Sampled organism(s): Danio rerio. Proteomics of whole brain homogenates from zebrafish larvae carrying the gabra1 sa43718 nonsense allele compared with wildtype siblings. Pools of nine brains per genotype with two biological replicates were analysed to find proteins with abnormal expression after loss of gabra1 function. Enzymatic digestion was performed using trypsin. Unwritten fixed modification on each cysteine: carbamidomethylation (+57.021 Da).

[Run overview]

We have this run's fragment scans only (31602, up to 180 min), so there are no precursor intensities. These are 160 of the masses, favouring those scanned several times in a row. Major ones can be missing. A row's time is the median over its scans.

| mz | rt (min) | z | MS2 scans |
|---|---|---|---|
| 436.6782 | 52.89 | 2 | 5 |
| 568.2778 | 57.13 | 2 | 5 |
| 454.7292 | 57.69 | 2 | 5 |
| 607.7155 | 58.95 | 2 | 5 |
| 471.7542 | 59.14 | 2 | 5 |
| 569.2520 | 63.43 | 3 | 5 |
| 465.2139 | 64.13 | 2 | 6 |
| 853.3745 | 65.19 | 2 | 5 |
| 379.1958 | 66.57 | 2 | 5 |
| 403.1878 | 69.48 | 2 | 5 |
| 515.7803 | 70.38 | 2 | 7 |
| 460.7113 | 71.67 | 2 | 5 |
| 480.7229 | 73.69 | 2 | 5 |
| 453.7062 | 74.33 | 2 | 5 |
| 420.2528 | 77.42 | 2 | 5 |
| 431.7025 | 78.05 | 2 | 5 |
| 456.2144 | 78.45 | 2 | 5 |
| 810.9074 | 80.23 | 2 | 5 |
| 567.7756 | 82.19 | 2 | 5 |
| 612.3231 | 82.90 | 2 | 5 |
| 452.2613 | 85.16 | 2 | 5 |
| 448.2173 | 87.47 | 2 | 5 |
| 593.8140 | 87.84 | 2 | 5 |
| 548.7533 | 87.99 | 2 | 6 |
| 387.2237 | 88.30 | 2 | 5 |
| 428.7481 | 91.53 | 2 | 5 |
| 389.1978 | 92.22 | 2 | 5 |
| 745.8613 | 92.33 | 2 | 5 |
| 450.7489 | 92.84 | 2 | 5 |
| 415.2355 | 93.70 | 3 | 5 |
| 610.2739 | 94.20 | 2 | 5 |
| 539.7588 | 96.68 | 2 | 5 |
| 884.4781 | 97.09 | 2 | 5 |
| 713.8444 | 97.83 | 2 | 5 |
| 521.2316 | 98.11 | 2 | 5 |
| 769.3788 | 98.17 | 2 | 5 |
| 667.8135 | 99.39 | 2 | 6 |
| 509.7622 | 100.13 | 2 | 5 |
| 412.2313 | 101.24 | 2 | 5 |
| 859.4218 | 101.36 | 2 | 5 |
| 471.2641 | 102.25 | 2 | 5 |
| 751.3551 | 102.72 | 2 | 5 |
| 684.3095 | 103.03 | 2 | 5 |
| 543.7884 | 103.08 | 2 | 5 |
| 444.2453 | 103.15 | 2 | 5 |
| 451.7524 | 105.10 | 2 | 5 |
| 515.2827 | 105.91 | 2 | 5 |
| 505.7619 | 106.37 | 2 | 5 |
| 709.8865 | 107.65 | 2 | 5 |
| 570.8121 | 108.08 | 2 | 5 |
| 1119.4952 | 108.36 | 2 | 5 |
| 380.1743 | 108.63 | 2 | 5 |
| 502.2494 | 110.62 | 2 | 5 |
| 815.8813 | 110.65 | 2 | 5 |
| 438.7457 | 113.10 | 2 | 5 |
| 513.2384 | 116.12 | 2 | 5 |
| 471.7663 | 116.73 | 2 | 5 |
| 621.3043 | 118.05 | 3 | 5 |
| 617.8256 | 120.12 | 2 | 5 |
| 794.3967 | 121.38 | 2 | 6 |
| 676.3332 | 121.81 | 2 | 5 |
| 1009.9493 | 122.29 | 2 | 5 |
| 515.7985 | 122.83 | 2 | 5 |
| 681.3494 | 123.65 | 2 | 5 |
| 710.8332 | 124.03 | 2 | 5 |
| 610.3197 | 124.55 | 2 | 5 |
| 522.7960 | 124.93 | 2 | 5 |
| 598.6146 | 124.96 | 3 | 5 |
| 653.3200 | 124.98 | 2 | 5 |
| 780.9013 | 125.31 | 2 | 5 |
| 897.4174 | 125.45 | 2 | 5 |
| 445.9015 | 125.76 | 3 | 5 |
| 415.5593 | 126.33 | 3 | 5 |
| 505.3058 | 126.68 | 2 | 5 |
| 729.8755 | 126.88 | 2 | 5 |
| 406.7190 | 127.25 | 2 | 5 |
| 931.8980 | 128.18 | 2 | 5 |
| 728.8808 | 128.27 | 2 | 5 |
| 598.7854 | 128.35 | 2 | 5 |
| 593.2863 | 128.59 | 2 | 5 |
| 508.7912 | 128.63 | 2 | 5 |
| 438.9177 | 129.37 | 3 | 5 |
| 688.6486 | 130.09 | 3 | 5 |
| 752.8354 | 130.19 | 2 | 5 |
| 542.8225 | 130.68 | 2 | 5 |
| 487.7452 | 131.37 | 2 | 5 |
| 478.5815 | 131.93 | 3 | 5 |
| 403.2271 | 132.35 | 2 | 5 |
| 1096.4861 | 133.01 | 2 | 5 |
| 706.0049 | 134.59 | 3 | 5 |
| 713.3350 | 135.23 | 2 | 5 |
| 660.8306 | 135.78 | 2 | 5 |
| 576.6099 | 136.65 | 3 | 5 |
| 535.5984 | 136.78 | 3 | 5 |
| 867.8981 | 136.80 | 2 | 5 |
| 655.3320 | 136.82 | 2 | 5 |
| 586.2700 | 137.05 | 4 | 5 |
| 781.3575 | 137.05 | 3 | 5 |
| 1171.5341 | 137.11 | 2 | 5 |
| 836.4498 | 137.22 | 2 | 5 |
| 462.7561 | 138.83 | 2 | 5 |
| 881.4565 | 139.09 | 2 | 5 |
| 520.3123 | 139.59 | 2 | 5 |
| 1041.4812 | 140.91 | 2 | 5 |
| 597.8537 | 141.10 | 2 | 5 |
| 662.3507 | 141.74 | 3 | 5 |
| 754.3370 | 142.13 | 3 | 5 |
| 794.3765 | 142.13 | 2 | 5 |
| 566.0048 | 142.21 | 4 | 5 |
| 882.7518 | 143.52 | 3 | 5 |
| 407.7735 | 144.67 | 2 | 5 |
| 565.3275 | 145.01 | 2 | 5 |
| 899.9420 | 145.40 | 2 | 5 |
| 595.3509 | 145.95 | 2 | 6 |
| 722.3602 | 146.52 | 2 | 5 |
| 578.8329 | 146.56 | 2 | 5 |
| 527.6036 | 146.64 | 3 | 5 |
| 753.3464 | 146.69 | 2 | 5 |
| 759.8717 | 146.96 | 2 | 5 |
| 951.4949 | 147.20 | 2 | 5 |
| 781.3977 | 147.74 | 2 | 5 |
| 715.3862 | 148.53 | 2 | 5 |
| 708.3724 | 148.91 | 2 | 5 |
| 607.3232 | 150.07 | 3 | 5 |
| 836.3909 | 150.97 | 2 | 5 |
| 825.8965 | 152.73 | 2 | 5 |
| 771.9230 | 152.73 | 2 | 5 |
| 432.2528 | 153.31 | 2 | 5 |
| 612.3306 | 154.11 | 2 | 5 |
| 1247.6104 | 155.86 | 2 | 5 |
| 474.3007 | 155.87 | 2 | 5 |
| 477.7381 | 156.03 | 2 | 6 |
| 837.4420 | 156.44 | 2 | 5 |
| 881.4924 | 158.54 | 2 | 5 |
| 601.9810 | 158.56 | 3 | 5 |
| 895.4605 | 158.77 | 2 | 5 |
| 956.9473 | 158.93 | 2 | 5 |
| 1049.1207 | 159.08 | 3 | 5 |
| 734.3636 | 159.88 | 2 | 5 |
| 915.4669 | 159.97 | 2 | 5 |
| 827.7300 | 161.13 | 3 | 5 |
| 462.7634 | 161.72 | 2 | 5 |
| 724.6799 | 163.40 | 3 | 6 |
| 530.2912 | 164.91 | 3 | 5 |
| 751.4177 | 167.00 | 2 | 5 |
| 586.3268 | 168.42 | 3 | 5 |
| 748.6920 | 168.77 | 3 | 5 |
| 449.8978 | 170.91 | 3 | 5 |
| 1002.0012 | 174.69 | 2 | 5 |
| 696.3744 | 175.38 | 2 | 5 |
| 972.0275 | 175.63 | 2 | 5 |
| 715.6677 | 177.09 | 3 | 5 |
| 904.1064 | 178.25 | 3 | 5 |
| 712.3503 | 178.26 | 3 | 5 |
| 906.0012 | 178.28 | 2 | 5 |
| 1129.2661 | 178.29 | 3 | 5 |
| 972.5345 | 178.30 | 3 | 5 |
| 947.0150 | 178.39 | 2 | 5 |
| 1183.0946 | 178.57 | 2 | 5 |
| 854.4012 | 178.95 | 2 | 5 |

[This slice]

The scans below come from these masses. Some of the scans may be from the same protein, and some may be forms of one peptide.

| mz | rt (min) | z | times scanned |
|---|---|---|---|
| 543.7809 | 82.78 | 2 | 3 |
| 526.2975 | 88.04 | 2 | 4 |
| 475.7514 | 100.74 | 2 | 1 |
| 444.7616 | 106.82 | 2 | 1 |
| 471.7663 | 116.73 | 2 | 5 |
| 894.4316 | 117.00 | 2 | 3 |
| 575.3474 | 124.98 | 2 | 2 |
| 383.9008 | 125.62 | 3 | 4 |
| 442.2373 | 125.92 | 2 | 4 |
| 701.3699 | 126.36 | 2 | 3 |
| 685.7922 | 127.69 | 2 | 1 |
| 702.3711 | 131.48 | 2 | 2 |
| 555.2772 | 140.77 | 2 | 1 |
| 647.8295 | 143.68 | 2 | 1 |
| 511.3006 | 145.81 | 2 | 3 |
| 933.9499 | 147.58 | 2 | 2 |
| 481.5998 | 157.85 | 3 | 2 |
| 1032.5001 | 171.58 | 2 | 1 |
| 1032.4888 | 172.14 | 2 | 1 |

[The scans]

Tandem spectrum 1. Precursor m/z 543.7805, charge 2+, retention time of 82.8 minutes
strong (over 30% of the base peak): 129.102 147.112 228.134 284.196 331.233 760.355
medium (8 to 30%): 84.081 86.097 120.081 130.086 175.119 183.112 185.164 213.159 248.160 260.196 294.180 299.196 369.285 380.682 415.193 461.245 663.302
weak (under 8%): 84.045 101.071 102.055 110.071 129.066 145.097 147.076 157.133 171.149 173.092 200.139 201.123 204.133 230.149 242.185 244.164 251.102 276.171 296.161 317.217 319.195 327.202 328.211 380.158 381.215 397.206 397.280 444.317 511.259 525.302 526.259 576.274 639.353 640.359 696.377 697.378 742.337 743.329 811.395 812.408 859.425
Peptide: GAVVPSDSQAR
Probability: 99%
Peak assignments:
mz,ion
84.045,imm Q-NH3
101.071,a(2)
129.066,b(2)
175.119,y(1)
200.139,a(3)
228.134,b(3)
327.202,b(4)
380.682,y(7)++
461.245,y(4)
576.274,y(5)
663.302,y(6)
743.329,y(7)-NH3
760.355,y(7)
859.425,y(8)

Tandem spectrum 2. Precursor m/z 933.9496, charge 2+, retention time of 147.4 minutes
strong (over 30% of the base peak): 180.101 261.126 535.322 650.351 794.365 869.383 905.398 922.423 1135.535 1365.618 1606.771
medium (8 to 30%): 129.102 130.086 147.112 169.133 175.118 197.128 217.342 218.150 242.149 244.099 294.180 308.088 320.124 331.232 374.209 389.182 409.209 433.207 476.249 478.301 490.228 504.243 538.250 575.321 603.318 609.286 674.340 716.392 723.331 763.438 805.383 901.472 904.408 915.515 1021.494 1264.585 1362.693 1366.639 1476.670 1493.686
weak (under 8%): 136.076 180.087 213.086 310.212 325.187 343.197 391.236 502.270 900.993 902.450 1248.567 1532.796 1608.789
Peptide: LM[Oxidation]LQTENVQANAEDFK
Probability: 99%
Peak assignments:
mz,ion
129.102,y(1)-H2O
130.086,y(1)-NH3
147.112,y(1)
197.128,b(2)-CH4SO
242.149,internal LQ
261.126,b(2)
294.180,y(2)
310.212,b(3)-CH4SO
325.187,internal LQT-H2O
343.197,internal LQT
374.209,b(3)
389.182,internal M[Oxidation]LQ
409.209,y(3)
502.270,b(4)
538.250,y(4)
575.321,a(5)
603.318,b(5)
609.286,y(5)
723.331,y(6)
794.365,y(7)
904.408,y(8)-H2O
905.398,y(8)-NH3
922.423,y(8)
1021.494,y(9)
1135.535,y(10)
1264.585,y(11)
1365.618,y(12)
1476.670,y(13)-NH3
1493.686,y(13)
1606.771,y(14)

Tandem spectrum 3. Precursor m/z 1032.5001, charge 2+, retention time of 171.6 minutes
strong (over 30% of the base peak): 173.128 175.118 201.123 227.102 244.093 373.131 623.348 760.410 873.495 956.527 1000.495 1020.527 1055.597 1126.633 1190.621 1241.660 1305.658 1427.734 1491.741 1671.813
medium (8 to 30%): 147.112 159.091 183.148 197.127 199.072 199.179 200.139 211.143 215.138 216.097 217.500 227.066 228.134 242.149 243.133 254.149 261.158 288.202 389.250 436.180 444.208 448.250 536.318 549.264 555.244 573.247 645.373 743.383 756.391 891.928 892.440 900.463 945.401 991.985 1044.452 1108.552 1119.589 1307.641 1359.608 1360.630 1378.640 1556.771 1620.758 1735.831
Peptide: SLQDEWDAVM[Oxidation]LHSFTLR
Probability: 99%
Peak assignments:
mz,ion
159.091,imm W
173.128,a(2)
175.118,y(1)
197.127,internal TL-H2O
201.123,b(2)
215.138,internal TL
216.097,internal QD-CO
242.149,internal LQ
244.093,internal QD
288.202,y(2)
373.131,internal QDE
389.250,y(3)
444.208,b(4)
536.318,y(4)
555.244,b(5)-H2O
573.247,b(5)
623.348,y(5)
743.383,y(6)-NH3
760.410,y(6)
873.495,y(7)
945.401,b(8)
956.527,y(8)-CH4SO
1000.495,parent-CH4SO++
1020.527,y(8)
1044.452,b(9)
1055.597,y(9)-CH4SO
1119.589,y(9)
1126.633,y(10)-CH4SO
1190.621,y(10)
1241.660,y(11)-CH4SO
1305.658,y(11)
1427.734,y(12)-CH4SO
1491.741,y(12)
1556.771,y(13)-CH4SO
1620.758,y(13)
1671.813,y(14)-CH4SO
1735.831,y(14)

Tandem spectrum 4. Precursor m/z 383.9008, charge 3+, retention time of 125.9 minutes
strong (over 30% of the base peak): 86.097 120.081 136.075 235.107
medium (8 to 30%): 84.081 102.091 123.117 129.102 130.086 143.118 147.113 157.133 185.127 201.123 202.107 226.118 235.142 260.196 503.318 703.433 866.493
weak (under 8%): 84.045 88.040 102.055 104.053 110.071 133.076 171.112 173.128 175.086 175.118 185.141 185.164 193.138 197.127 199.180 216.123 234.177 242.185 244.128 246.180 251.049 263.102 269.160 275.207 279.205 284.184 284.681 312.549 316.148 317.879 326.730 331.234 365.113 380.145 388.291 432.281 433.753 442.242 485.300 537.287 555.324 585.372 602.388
Peptide: IAVYTDVLKK
Probability: 95%
Peak assignments:
mz,ion
84.081,imm K-NH3
86.097,imm L/I
88.040,imm D
129.102,y(1)-H2O
130.086,y(1)-NH3
136.075,imm Y
147.113,y(1)
157.133,a(2)
185.127,b(2)
275.207,y(2)
316.148,internal TDV
380.145,internal YTD
388.291,y(3)
433.753,y(7)++
602.388,y(5)
703.433,y(6)
866.493,y(7)

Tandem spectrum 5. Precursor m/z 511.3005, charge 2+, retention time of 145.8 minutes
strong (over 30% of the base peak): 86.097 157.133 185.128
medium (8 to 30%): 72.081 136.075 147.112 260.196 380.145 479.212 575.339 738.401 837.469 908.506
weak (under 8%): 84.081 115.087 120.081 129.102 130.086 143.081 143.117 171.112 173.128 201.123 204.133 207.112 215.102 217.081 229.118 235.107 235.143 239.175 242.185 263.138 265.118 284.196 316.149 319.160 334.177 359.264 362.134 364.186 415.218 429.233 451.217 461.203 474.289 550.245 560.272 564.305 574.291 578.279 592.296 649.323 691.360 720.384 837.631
Compared with scan 4, this peptide measures about 128.09 Da lighter. The peaks in common include scan 4's b(2) and y(1). Moved by the same mass: scan 4's y(3) to 260.196 (y(2) here), y(5) to 474.289 (y(4) here), y(6) to 575.339 (y(5) here), y(7) to 738.401 (y(6) here).
Peptide: IAVYTDVLK
Probability: 99%
Peak assignments:
mz,ion
72.081,imm V
84.081,imm K-NH3
86.097,imm L/I
129.102,y(1)-H2O
130.086,y(1)-NH3
136.075,imm Y
143.117,internal AV-CO
147.112,y(1)
157.133,a(2)
171.112,internal AV
185.128,b(2)
215.102,internal DV
217.081,internal TD
235.143,internal VY-CO
242.185,y(2)-H2O
260.196,y(2)
263.138,internal VY
265.118,internal YT
284.196,b(3)
316.149,internal TDV
334.177,internal AVY
359.264,y(3)
362.134,internal YTD-H2O
364.186,internal VYT
380.145,internal YTD
429.233,internal TDVL
474.289,y(4)
479.212,internal VYTD
575.339,y(5)
720.384,y(6)-H2O
738.401,y(6)
837.469,y(7)
908.506,y(8)

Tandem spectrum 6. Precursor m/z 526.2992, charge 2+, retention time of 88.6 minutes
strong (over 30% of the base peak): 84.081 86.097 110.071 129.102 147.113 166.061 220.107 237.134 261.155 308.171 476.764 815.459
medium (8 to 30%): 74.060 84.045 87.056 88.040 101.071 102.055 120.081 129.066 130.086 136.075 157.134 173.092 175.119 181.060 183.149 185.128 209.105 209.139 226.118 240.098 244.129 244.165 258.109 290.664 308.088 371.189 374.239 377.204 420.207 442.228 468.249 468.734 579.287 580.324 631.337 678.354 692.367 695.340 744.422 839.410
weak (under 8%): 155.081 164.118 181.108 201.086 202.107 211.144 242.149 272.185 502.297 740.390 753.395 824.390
Peptide: VHALEQLNK
Probability: 99%
Peak assignments:
mz,ion
84.045,imm E-H2O
84.081,imm K-NH3
86.097,imm L/I
87.056,imm N
101.071,imm Q
102.055,imm E
110.071,imm H
129.102,y(1)-H2O
130.086,y(1)-NH3
147.113,y(1)
157.134,internal AL-CO
181.108,internal HA-CO
185.128,internal AL
209.105,internal HA
209.139,a(2)
237.134,b(2)
240.098,internal EQ-H2O
242.149,internal QL
244.129,y(2)-NH3
258.109,internal EQ
261.155,y(2)
308.171,b(3)
371.189,internal LEQ
374.239,y(3)
442.228,internal ALEQ
468.249,y(8)-NH3++
476.764,y(8)++
502.297,y(4)
631.337,y(5)
678.354,b(6)
744.422,y(6)
815.459,y(7)

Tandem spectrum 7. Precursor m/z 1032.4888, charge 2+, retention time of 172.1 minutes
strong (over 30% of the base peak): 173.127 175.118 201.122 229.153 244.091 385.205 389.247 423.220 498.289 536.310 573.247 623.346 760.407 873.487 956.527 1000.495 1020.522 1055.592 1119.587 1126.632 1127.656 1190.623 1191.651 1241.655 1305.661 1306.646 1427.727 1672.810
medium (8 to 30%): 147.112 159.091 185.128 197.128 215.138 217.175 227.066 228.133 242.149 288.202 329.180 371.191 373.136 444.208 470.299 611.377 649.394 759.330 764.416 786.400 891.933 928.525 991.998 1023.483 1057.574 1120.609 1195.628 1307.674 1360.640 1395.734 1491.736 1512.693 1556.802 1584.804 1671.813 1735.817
Same precursor as scan 3. Recurring here: scan 3's y(6), y(7), y(8), y(9), y(10), y(11), y(12) and y(14).
Peptide: SLQDEWDAVM[Oxidation]LHSFTLR
Probability: 90%
Peak assignments:
mz,ion
159.091,imm W
173.127,a(2)
175.118,y(1)
197.128,internal TL-H2O
201.122,b(2)
215.138,internal TL
242.149,internal LQ
244.091,internal QD
288.202,y(2)
329.180,b(3)
389.247,y(3)
444.208,b(4)
536.310,y(4)
573.247,b(5)
623.346,y(5)
759.330,b(6)
760.407,y(6)
873.487,y(7)
956.527,y(8)-CH4SO
1000.495,parent-CH4SO++
1020.522,y(8)
1023.483,parent-H2O++
1055.592,y(9)-CH4SO
1119.587,y(9)
1126.632,y(10)-CH4SO
1190.623,y(10)
1241.655,y(11)-CH4SO
1305.661,y(11)
1427.727,y(12)-CH4SO
1491.736,y(12)
1735.817,y(14)

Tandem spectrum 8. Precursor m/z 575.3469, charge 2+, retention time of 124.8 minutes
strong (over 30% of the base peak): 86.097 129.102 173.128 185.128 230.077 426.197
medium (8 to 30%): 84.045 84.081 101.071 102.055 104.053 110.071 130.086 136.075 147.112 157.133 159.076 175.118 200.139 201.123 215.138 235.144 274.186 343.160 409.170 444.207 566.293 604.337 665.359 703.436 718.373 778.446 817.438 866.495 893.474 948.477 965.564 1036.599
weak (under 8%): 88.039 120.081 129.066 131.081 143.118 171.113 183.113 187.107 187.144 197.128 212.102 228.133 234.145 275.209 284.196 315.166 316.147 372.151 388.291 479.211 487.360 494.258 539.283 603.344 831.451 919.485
Same neutral mass as scan 4, in a different charge state. Shared peaks include scan 4's b(2), y(1), y(2), y(3), y(6) and y(7).
Peptide: IAVYTDVLKK
Probability: 99%
Peak assignments:
mz,ion
84.081,imm K-NH3
86.097,imm L/I
88.039,imm D
129.102,y(1)-H2O
130.086,y(1)-NH3
136.075,imm Y
147.112,y(1)
157.133,a(2)
185.128,b(2)
275.209,y(2)
284.196,b(3)
316.147,internal TDV
388.291,y(3)
479.211,internal VYTD
487.360,y(4)
703.436,y(6)
866.495,y(7)
965.564,y(8)
1036.599,y(9)

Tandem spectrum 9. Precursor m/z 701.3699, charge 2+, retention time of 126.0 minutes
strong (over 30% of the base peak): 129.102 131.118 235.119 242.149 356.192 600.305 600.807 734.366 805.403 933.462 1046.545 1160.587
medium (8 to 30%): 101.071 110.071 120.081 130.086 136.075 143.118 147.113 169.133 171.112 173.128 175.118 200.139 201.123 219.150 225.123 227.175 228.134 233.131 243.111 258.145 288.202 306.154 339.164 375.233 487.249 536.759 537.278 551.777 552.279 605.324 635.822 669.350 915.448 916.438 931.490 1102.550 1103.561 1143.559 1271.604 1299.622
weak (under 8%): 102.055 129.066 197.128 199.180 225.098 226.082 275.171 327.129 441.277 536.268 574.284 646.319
Peptide: IQNLQAETESIR
Probability: 99%
Peak assignments:
mz,ion
101.071,imm Q
102.055,imm E
173.128,internal SI-CO
175.118,y(1)
200.139,internal NL-CO
201.123,internal SI
225.123,b(2)-NH3
228.134,internal NL
242.149,b(2)
288.202,y(2)
339.164,b(3)-NH3
356.192,b(3)
375.233,y(3)
487.249,y(4)-NH3
605.324,y(5)
635.822,y(11)-H2O++
734.366,y(6)
805.403,y(7)
915.448,y(8)-H2O
916.438,y(8)-NH3
933.462,y(8)
1046.545,y(9)
1143.559,y(10)-NH3
1160.587,y(10)

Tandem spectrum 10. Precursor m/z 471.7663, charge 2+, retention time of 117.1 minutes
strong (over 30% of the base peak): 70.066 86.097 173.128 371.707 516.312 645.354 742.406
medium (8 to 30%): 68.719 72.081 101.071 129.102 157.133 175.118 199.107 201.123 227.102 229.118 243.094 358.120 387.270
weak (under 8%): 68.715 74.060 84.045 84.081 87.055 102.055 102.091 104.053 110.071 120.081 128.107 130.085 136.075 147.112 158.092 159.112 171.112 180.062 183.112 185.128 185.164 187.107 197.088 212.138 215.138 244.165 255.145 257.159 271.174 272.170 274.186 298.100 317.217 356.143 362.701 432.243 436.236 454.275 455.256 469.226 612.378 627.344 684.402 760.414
Peptide: TVPEELVR
Probability: 99%
Peak assignments:
mz,ion
70.066,imm P
72.081,imm V
74.060,a(1)
84.045,imm E-H2O
86.097,imm L/I
102.055,imm E
158.092,y(1)-NH3
173.128,a(2)
175.118,y(1)
183.112,b(2)-H2O
199.107,internal PE-CO
201.123,b(2)
227.102,internal PE
257.159,y(2)-NH3
274.186,y(2)
356.143,internal PEE
362.701,y(6)-H2O++
371.707,y(6)++
387.270,y(3)
469.226,internal PEEL
516.312,y(4)
627.344,y(5)-H2O
645.354,y(5)
742.406,y(6)

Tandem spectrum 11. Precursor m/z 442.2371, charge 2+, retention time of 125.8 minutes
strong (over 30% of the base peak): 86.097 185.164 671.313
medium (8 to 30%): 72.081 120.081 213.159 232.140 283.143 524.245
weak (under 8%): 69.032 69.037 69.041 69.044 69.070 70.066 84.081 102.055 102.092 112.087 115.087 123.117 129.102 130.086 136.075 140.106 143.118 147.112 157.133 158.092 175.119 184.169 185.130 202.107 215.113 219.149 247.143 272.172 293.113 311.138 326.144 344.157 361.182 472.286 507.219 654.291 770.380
Peptide: IVFYEGR
Probability: 99%
Peak assignments:
mz,ion
72.081,imm V
86.097,imm L/I
102.055,imm E
112.087,imm R-NH3
120.081,imm F
136.075,imm Y
158.092,y(1)-NH3
175.119,y(1)
185.164,a(2)
213.159,b(2)
215.113,y(2)-NH3
219.149,internal VF-CO
232.140,y(2)
247.143,internal VF
283.143,internal FY-CO
293.113,internal YE
311.138,internal FY
344.157,y(3)-NH3
361.182,y(3)
507.219,y(4)-NH3
524.245,y(4)
654.291,y(5)-NH3
671.313,y(5)
770.380,y(6)

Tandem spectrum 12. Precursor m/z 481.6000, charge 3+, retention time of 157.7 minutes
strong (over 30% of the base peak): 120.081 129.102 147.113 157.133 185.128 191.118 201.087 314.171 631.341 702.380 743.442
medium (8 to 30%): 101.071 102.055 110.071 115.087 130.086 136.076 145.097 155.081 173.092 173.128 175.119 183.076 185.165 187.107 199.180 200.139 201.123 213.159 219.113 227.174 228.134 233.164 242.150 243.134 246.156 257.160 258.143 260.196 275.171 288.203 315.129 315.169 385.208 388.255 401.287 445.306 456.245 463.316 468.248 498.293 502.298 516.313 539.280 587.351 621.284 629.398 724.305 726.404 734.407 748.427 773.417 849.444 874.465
Peptide: ALEALATAAENLQK
Probability: 99%
Peak assignments:
mz,ion
101.071,imm Q
102.055,imm E
129.102,y(1)-H2O
130.086,y(1)-NH3
147.113,y(1)
157.133,a(2)
185.128,b(2)
257.160,y(2)-H2O
258.143,y(2)-NH3
275.171,y(2)
314.171,b(3)
315.129,internal AEN
315.169,internal ATAA
385.208,b(4)
388.255,y(3)
498.293,b(5)
502.298,y(4)
631.341,y(5)
702.380,y(6)
773.417,y(7)
874.465,y(8)

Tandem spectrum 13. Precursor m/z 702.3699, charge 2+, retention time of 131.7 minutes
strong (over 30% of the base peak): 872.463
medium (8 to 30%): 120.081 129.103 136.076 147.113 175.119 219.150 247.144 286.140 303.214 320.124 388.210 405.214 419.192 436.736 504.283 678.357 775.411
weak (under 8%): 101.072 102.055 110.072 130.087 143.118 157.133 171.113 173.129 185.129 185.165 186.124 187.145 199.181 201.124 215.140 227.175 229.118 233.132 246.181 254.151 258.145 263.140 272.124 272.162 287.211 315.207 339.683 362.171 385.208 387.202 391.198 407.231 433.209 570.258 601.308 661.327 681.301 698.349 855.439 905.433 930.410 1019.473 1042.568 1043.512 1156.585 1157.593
Peptide: VFDGIPPPYDKR
Probability: 99%
Peak assignments:
mz,ion
120.081,imm F
136.076,imm Y
143.118,internal GI-CO
171.113,internal GI
175.119,y(1)
219.150,a(2)
247.144,b(2)
286.140,internal DGI
303.214,y(2)
320.124,internal FDG
362.171,b(3)
388.210,y(6)++
391.198,a(4)
419.192,b(4)
433.209,internal FDGI
436.736,y(7)++
570.258,internal PPPYD
661.327,y(5)-NH3
678.357,y(5)
698.349,internal PPPYDK
775.411,y(6)
855.439,y(7)-NH3
872.463,y(7)
1042.568,y(9)
1157.593,y(10)

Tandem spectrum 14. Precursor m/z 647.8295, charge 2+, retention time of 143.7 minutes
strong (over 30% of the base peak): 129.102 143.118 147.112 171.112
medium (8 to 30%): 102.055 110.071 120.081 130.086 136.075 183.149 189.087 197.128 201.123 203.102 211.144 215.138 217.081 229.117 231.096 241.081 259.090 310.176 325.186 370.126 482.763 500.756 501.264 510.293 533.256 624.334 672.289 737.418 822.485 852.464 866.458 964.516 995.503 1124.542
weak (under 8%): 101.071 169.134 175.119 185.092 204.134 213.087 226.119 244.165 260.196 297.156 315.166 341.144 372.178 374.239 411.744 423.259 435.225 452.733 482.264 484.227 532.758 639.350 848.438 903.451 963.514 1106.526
Peptide: AVEEEINSLYK
Probability: 99%
Peak assignments:
mz,ion
102.055,imm E
129.102,y(1)-H2O
130.086,y(1)-NH3
136.075,imm Y
143.118,a(2)
147.112,y(1)
171.112,b(2)
201.123,internal SL
229.117,internal VE
231.096,internal EE-CO
241.081,internal EE-H2O
259.090,internal EE
297.156,internal INS-H2O
310.176,y(2)
315.166,internal INS
372.178,internal EEI
423.259,y(3)
510.293,y(4)
624.334,y(5)
737.418,y(6)
866.458,y(7)
995.503,y(8)
1106.526,y(9)-H2O
1124.542,y(9)

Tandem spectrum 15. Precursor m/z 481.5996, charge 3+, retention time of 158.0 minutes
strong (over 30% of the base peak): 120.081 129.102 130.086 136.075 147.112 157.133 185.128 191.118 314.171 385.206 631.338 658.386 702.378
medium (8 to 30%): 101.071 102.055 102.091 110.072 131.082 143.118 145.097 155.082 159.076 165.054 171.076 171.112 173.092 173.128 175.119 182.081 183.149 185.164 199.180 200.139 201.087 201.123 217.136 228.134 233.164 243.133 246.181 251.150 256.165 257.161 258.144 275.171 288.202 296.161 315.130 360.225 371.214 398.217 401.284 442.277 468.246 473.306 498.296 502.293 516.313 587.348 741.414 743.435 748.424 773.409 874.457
The same precursor as scan 12 and at about the same time. The peaks in common include that scan's b(5), y(1), y(2), y(4), y(5), y(6), y(7) and y(8).
Peptide: ALEALATAAENLQK
Probability: 99%
Peak assignments:
mz,ion
101.071,imm Q
102.055,imm E
129.102,y(1)-H2O
130.086,y(1)-NH3
147.112,y(1)
157.133,a(2)
185.128,b(2)
256.165,internal ALA
257.161,y(2)-H2O
258.144,y(2)-NH3
275.171,y(2)
296.161,b(3)-H2O
314.171,b(3)
315.130,internal AEN
385.206,b(4)
498.296,b(5)
502.293,y(4)
631.338,y(5)
702.378,y(6)
741.414,b(8)
773.409,y(7)
874.457,y(8)

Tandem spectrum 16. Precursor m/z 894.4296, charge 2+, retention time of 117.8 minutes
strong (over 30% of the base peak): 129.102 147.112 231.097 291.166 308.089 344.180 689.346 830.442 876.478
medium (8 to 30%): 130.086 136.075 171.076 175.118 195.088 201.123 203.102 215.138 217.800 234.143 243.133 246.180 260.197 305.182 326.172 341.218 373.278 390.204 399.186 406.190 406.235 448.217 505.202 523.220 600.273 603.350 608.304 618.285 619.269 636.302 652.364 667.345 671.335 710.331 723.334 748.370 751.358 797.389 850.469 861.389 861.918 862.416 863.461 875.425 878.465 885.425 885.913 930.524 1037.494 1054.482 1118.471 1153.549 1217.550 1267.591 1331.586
Peptide: TELINVEQSHM[Oxidation]EDVK
Probability: 99%
Peak assignments:
mz,ion
129.102,y(1)-H2O
130.086,y(1)-NH3
147.112,y(1)
203.102,a(2)
231.097,b(2)
246.180,y(2)
326.172,b(3)-H2O
341.218,internal LIN
344.180,b(3)
600.273,y(10)-H2O++
619.269,y(5)-H2O
652.364,b(6)-H2O
885.425,parent-H2O++
885.913,parent-NH3++
1054.482,y(9)-CH4SO
1118.471,y(9)
1153.549,y(10)-CH4SO
1217.550,y(10)
1267.591,y(11)-CH4SO
1331.586,y(11)

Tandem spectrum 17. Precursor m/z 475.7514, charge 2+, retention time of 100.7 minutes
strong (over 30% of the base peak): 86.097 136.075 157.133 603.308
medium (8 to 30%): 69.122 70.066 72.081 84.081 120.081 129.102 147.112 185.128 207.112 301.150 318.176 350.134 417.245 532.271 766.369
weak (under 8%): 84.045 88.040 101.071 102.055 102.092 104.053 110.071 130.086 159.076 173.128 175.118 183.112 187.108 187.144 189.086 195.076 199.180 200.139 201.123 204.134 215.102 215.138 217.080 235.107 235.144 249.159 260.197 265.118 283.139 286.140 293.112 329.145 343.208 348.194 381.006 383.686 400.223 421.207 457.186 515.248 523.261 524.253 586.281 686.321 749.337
Peptide: SFIPSANSK
Probability: 50%
Next best: another sequence or form - 50%
Peak assignments:
mz,ion
70.066,imm P
84.081,imm K-NH3
86.097,imm L/I
120.081,imm F
129.102,y(1)-H2O
130.086,y(1)-NH3
147.112,y(1)
207.112,a(2)
235.107,b(2)
348.194,b(3)
532.271,b(5)
586.281,y(6)-NH3
603.308,b(6)

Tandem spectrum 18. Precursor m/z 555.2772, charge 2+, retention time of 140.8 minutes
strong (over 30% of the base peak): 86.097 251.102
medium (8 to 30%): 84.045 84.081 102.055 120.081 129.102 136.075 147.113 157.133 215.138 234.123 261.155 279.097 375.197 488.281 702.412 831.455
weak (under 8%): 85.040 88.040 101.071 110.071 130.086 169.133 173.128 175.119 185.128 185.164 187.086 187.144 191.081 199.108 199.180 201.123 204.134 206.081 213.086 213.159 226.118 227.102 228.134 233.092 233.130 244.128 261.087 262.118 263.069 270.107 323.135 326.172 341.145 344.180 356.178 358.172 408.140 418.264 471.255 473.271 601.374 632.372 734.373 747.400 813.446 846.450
Peptide: DYETLLNNK
Probability: 99%
Peak assignments:
mz,ion
84.045,imm E-H2O
84.081,imm K-NH3
86.097,imm L/I
88.040,a(1)
102.055,imm E
129.102,y(1)-H2O
130.086,y(1)-NH3
136.075,imm Y
147.113,y(1)
187.144,internal TL-CO
215.138,internal TL
228.134,internal LN
244.128,y(2)-NH3
251.102,a(2)
261.087,b(2)-H2O
261.155,y(2)
279.097,b(2)
326.172,internal ETL-H2O
344.180,internal ETL
358.172,y(3)-NH3
375.197,y(3)
408.140,b(3)
471.255,y(4)-NH3
488.281,y(4)
702.412,y(6)
813.446,y(7)-H2O
831.455,y(7)

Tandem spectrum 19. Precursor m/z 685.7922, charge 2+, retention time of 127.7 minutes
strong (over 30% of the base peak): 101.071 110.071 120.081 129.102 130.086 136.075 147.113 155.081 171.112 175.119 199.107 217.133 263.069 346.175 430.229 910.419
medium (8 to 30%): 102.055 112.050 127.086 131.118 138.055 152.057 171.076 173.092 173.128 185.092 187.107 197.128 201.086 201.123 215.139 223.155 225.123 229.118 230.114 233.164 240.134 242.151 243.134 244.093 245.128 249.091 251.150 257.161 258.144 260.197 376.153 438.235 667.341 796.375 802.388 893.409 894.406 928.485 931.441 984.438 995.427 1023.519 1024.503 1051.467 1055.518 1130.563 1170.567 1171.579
Peptide: M[Oxidation]DLENEIESM[Oxidation]K
Probability: 90%
Peak assignments:
mz,ion
102.055,imm E
129.102,y(1)-H2O
130.086,y(1)-NH3
147.113,y(1)
263.069,b(2)
376.153,b(3)
931.441,y(8)-CH4SO
995.427,y(8)

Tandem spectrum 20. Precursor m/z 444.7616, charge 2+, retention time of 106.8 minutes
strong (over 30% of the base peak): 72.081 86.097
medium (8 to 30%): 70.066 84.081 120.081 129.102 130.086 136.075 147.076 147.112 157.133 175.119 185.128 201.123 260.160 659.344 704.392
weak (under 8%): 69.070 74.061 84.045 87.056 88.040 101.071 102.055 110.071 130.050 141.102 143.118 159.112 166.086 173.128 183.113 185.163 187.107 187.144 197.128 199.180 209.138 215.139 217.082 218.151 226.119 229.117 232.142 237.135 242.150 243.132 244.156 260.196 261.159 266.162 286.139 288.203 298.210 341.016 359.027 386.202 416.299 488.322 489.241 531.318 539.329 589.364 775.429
Peptide: IADTTVLR
Probability: 99%
Peak assignments:
mz,ion
72.081,imm V
74.061,imm T
86.097,imm L/I
88.040,imm D
157.133,a(2)
173.128,internal TV-CO
175.119,y(1)
183.113,internal TV-H2O
185.128,b(2)
201.123,internal TV
217.082,internal DT
288.203,y(2)
488.322,y(4)
589.364,y(5)
704.392,y(6)
775.429,y(7)

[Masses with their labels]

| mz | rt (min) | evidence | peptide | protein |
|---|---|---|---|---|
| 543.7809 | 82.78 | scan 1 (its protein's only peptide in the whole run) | GAVVPSDSQAR | ssbp4 (rests on one peptide) |
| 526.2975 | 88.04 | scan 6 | VHALEQLNK | bfsp2 |
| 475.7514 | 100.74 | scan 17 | SFIPSANSK (only a guess) | afdna, if the peptide is right |
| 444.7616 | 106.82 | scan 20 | IADTTVLR | afdna |
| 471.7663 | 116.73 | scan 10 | TVPEELVR | prpf19 |
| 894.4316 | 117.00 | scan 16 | TELINVEQSHM[Oxidation]EDVK | bfsp2 |
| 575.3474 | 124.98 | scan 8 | IAVYTDVLKK | rpl13a |
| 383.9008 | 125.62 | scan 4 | IAVYTDVLKK | rpl13a |
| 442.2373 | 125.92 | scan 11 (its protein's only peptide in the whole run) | IVFYEGR | crygmxl2 (rests on one peptide) |
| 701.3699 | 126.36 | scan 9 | IQNLQAETESIR | bfsp2 |
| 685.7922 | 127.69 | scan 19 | M[Oxidation]DLENEIESM[Oxidation]K | bfsp2 |
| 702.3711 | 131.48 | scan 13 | VFDGIPPPYDKR | rpl13a |
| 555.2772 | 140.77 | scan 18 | DYETLLNNK | bfsp2 |
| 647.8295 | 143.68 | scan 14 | AVEEEINSLYK | bfsp2 |
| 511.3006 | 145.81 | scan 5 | IAVYTDVLK | rpl13a |
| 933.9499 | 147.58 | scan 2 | LM[Oxidation]LQTENVQANAEDFK | bfsp2 |
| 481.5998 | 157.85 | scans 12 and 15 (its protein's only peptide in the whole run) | ALEALATAAENLQK | cacna2d1a (rests on one peptide) |
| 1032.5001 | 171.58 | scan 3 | SLQDEWDAVM[Oxidation]LHSFTLR | prpf19 |
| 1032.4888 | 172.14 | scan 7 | SLQDEWDAVM[Oxidation]LHSFTLR | prpf19 |

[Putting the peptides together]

- Scans 2, 6, 9, 14, 16, 18 and 19: 7 peptides of Beaded filament structural protein 2, phakinin (bfsp2, A0A286YA92). These scans cover residues 102-110, 154-169, 181-191, 201-226, 307-318 and 366-374 of its 441 residues.
- Scans 3, 7 and 10: 2 peptides of Pre-mRNA-processing factor 19 (prpf19, Q7ZV92). These scans cover residues 77-93 and 194-201 of its 505 residues.
- Scans 4, 5, 8 and 13: 3 peptides of Large ribosomal subunit protein uL13 (rpl13a, Q1LYB7). These scans cover residues 106-117 and 191-200 of its 205 residues.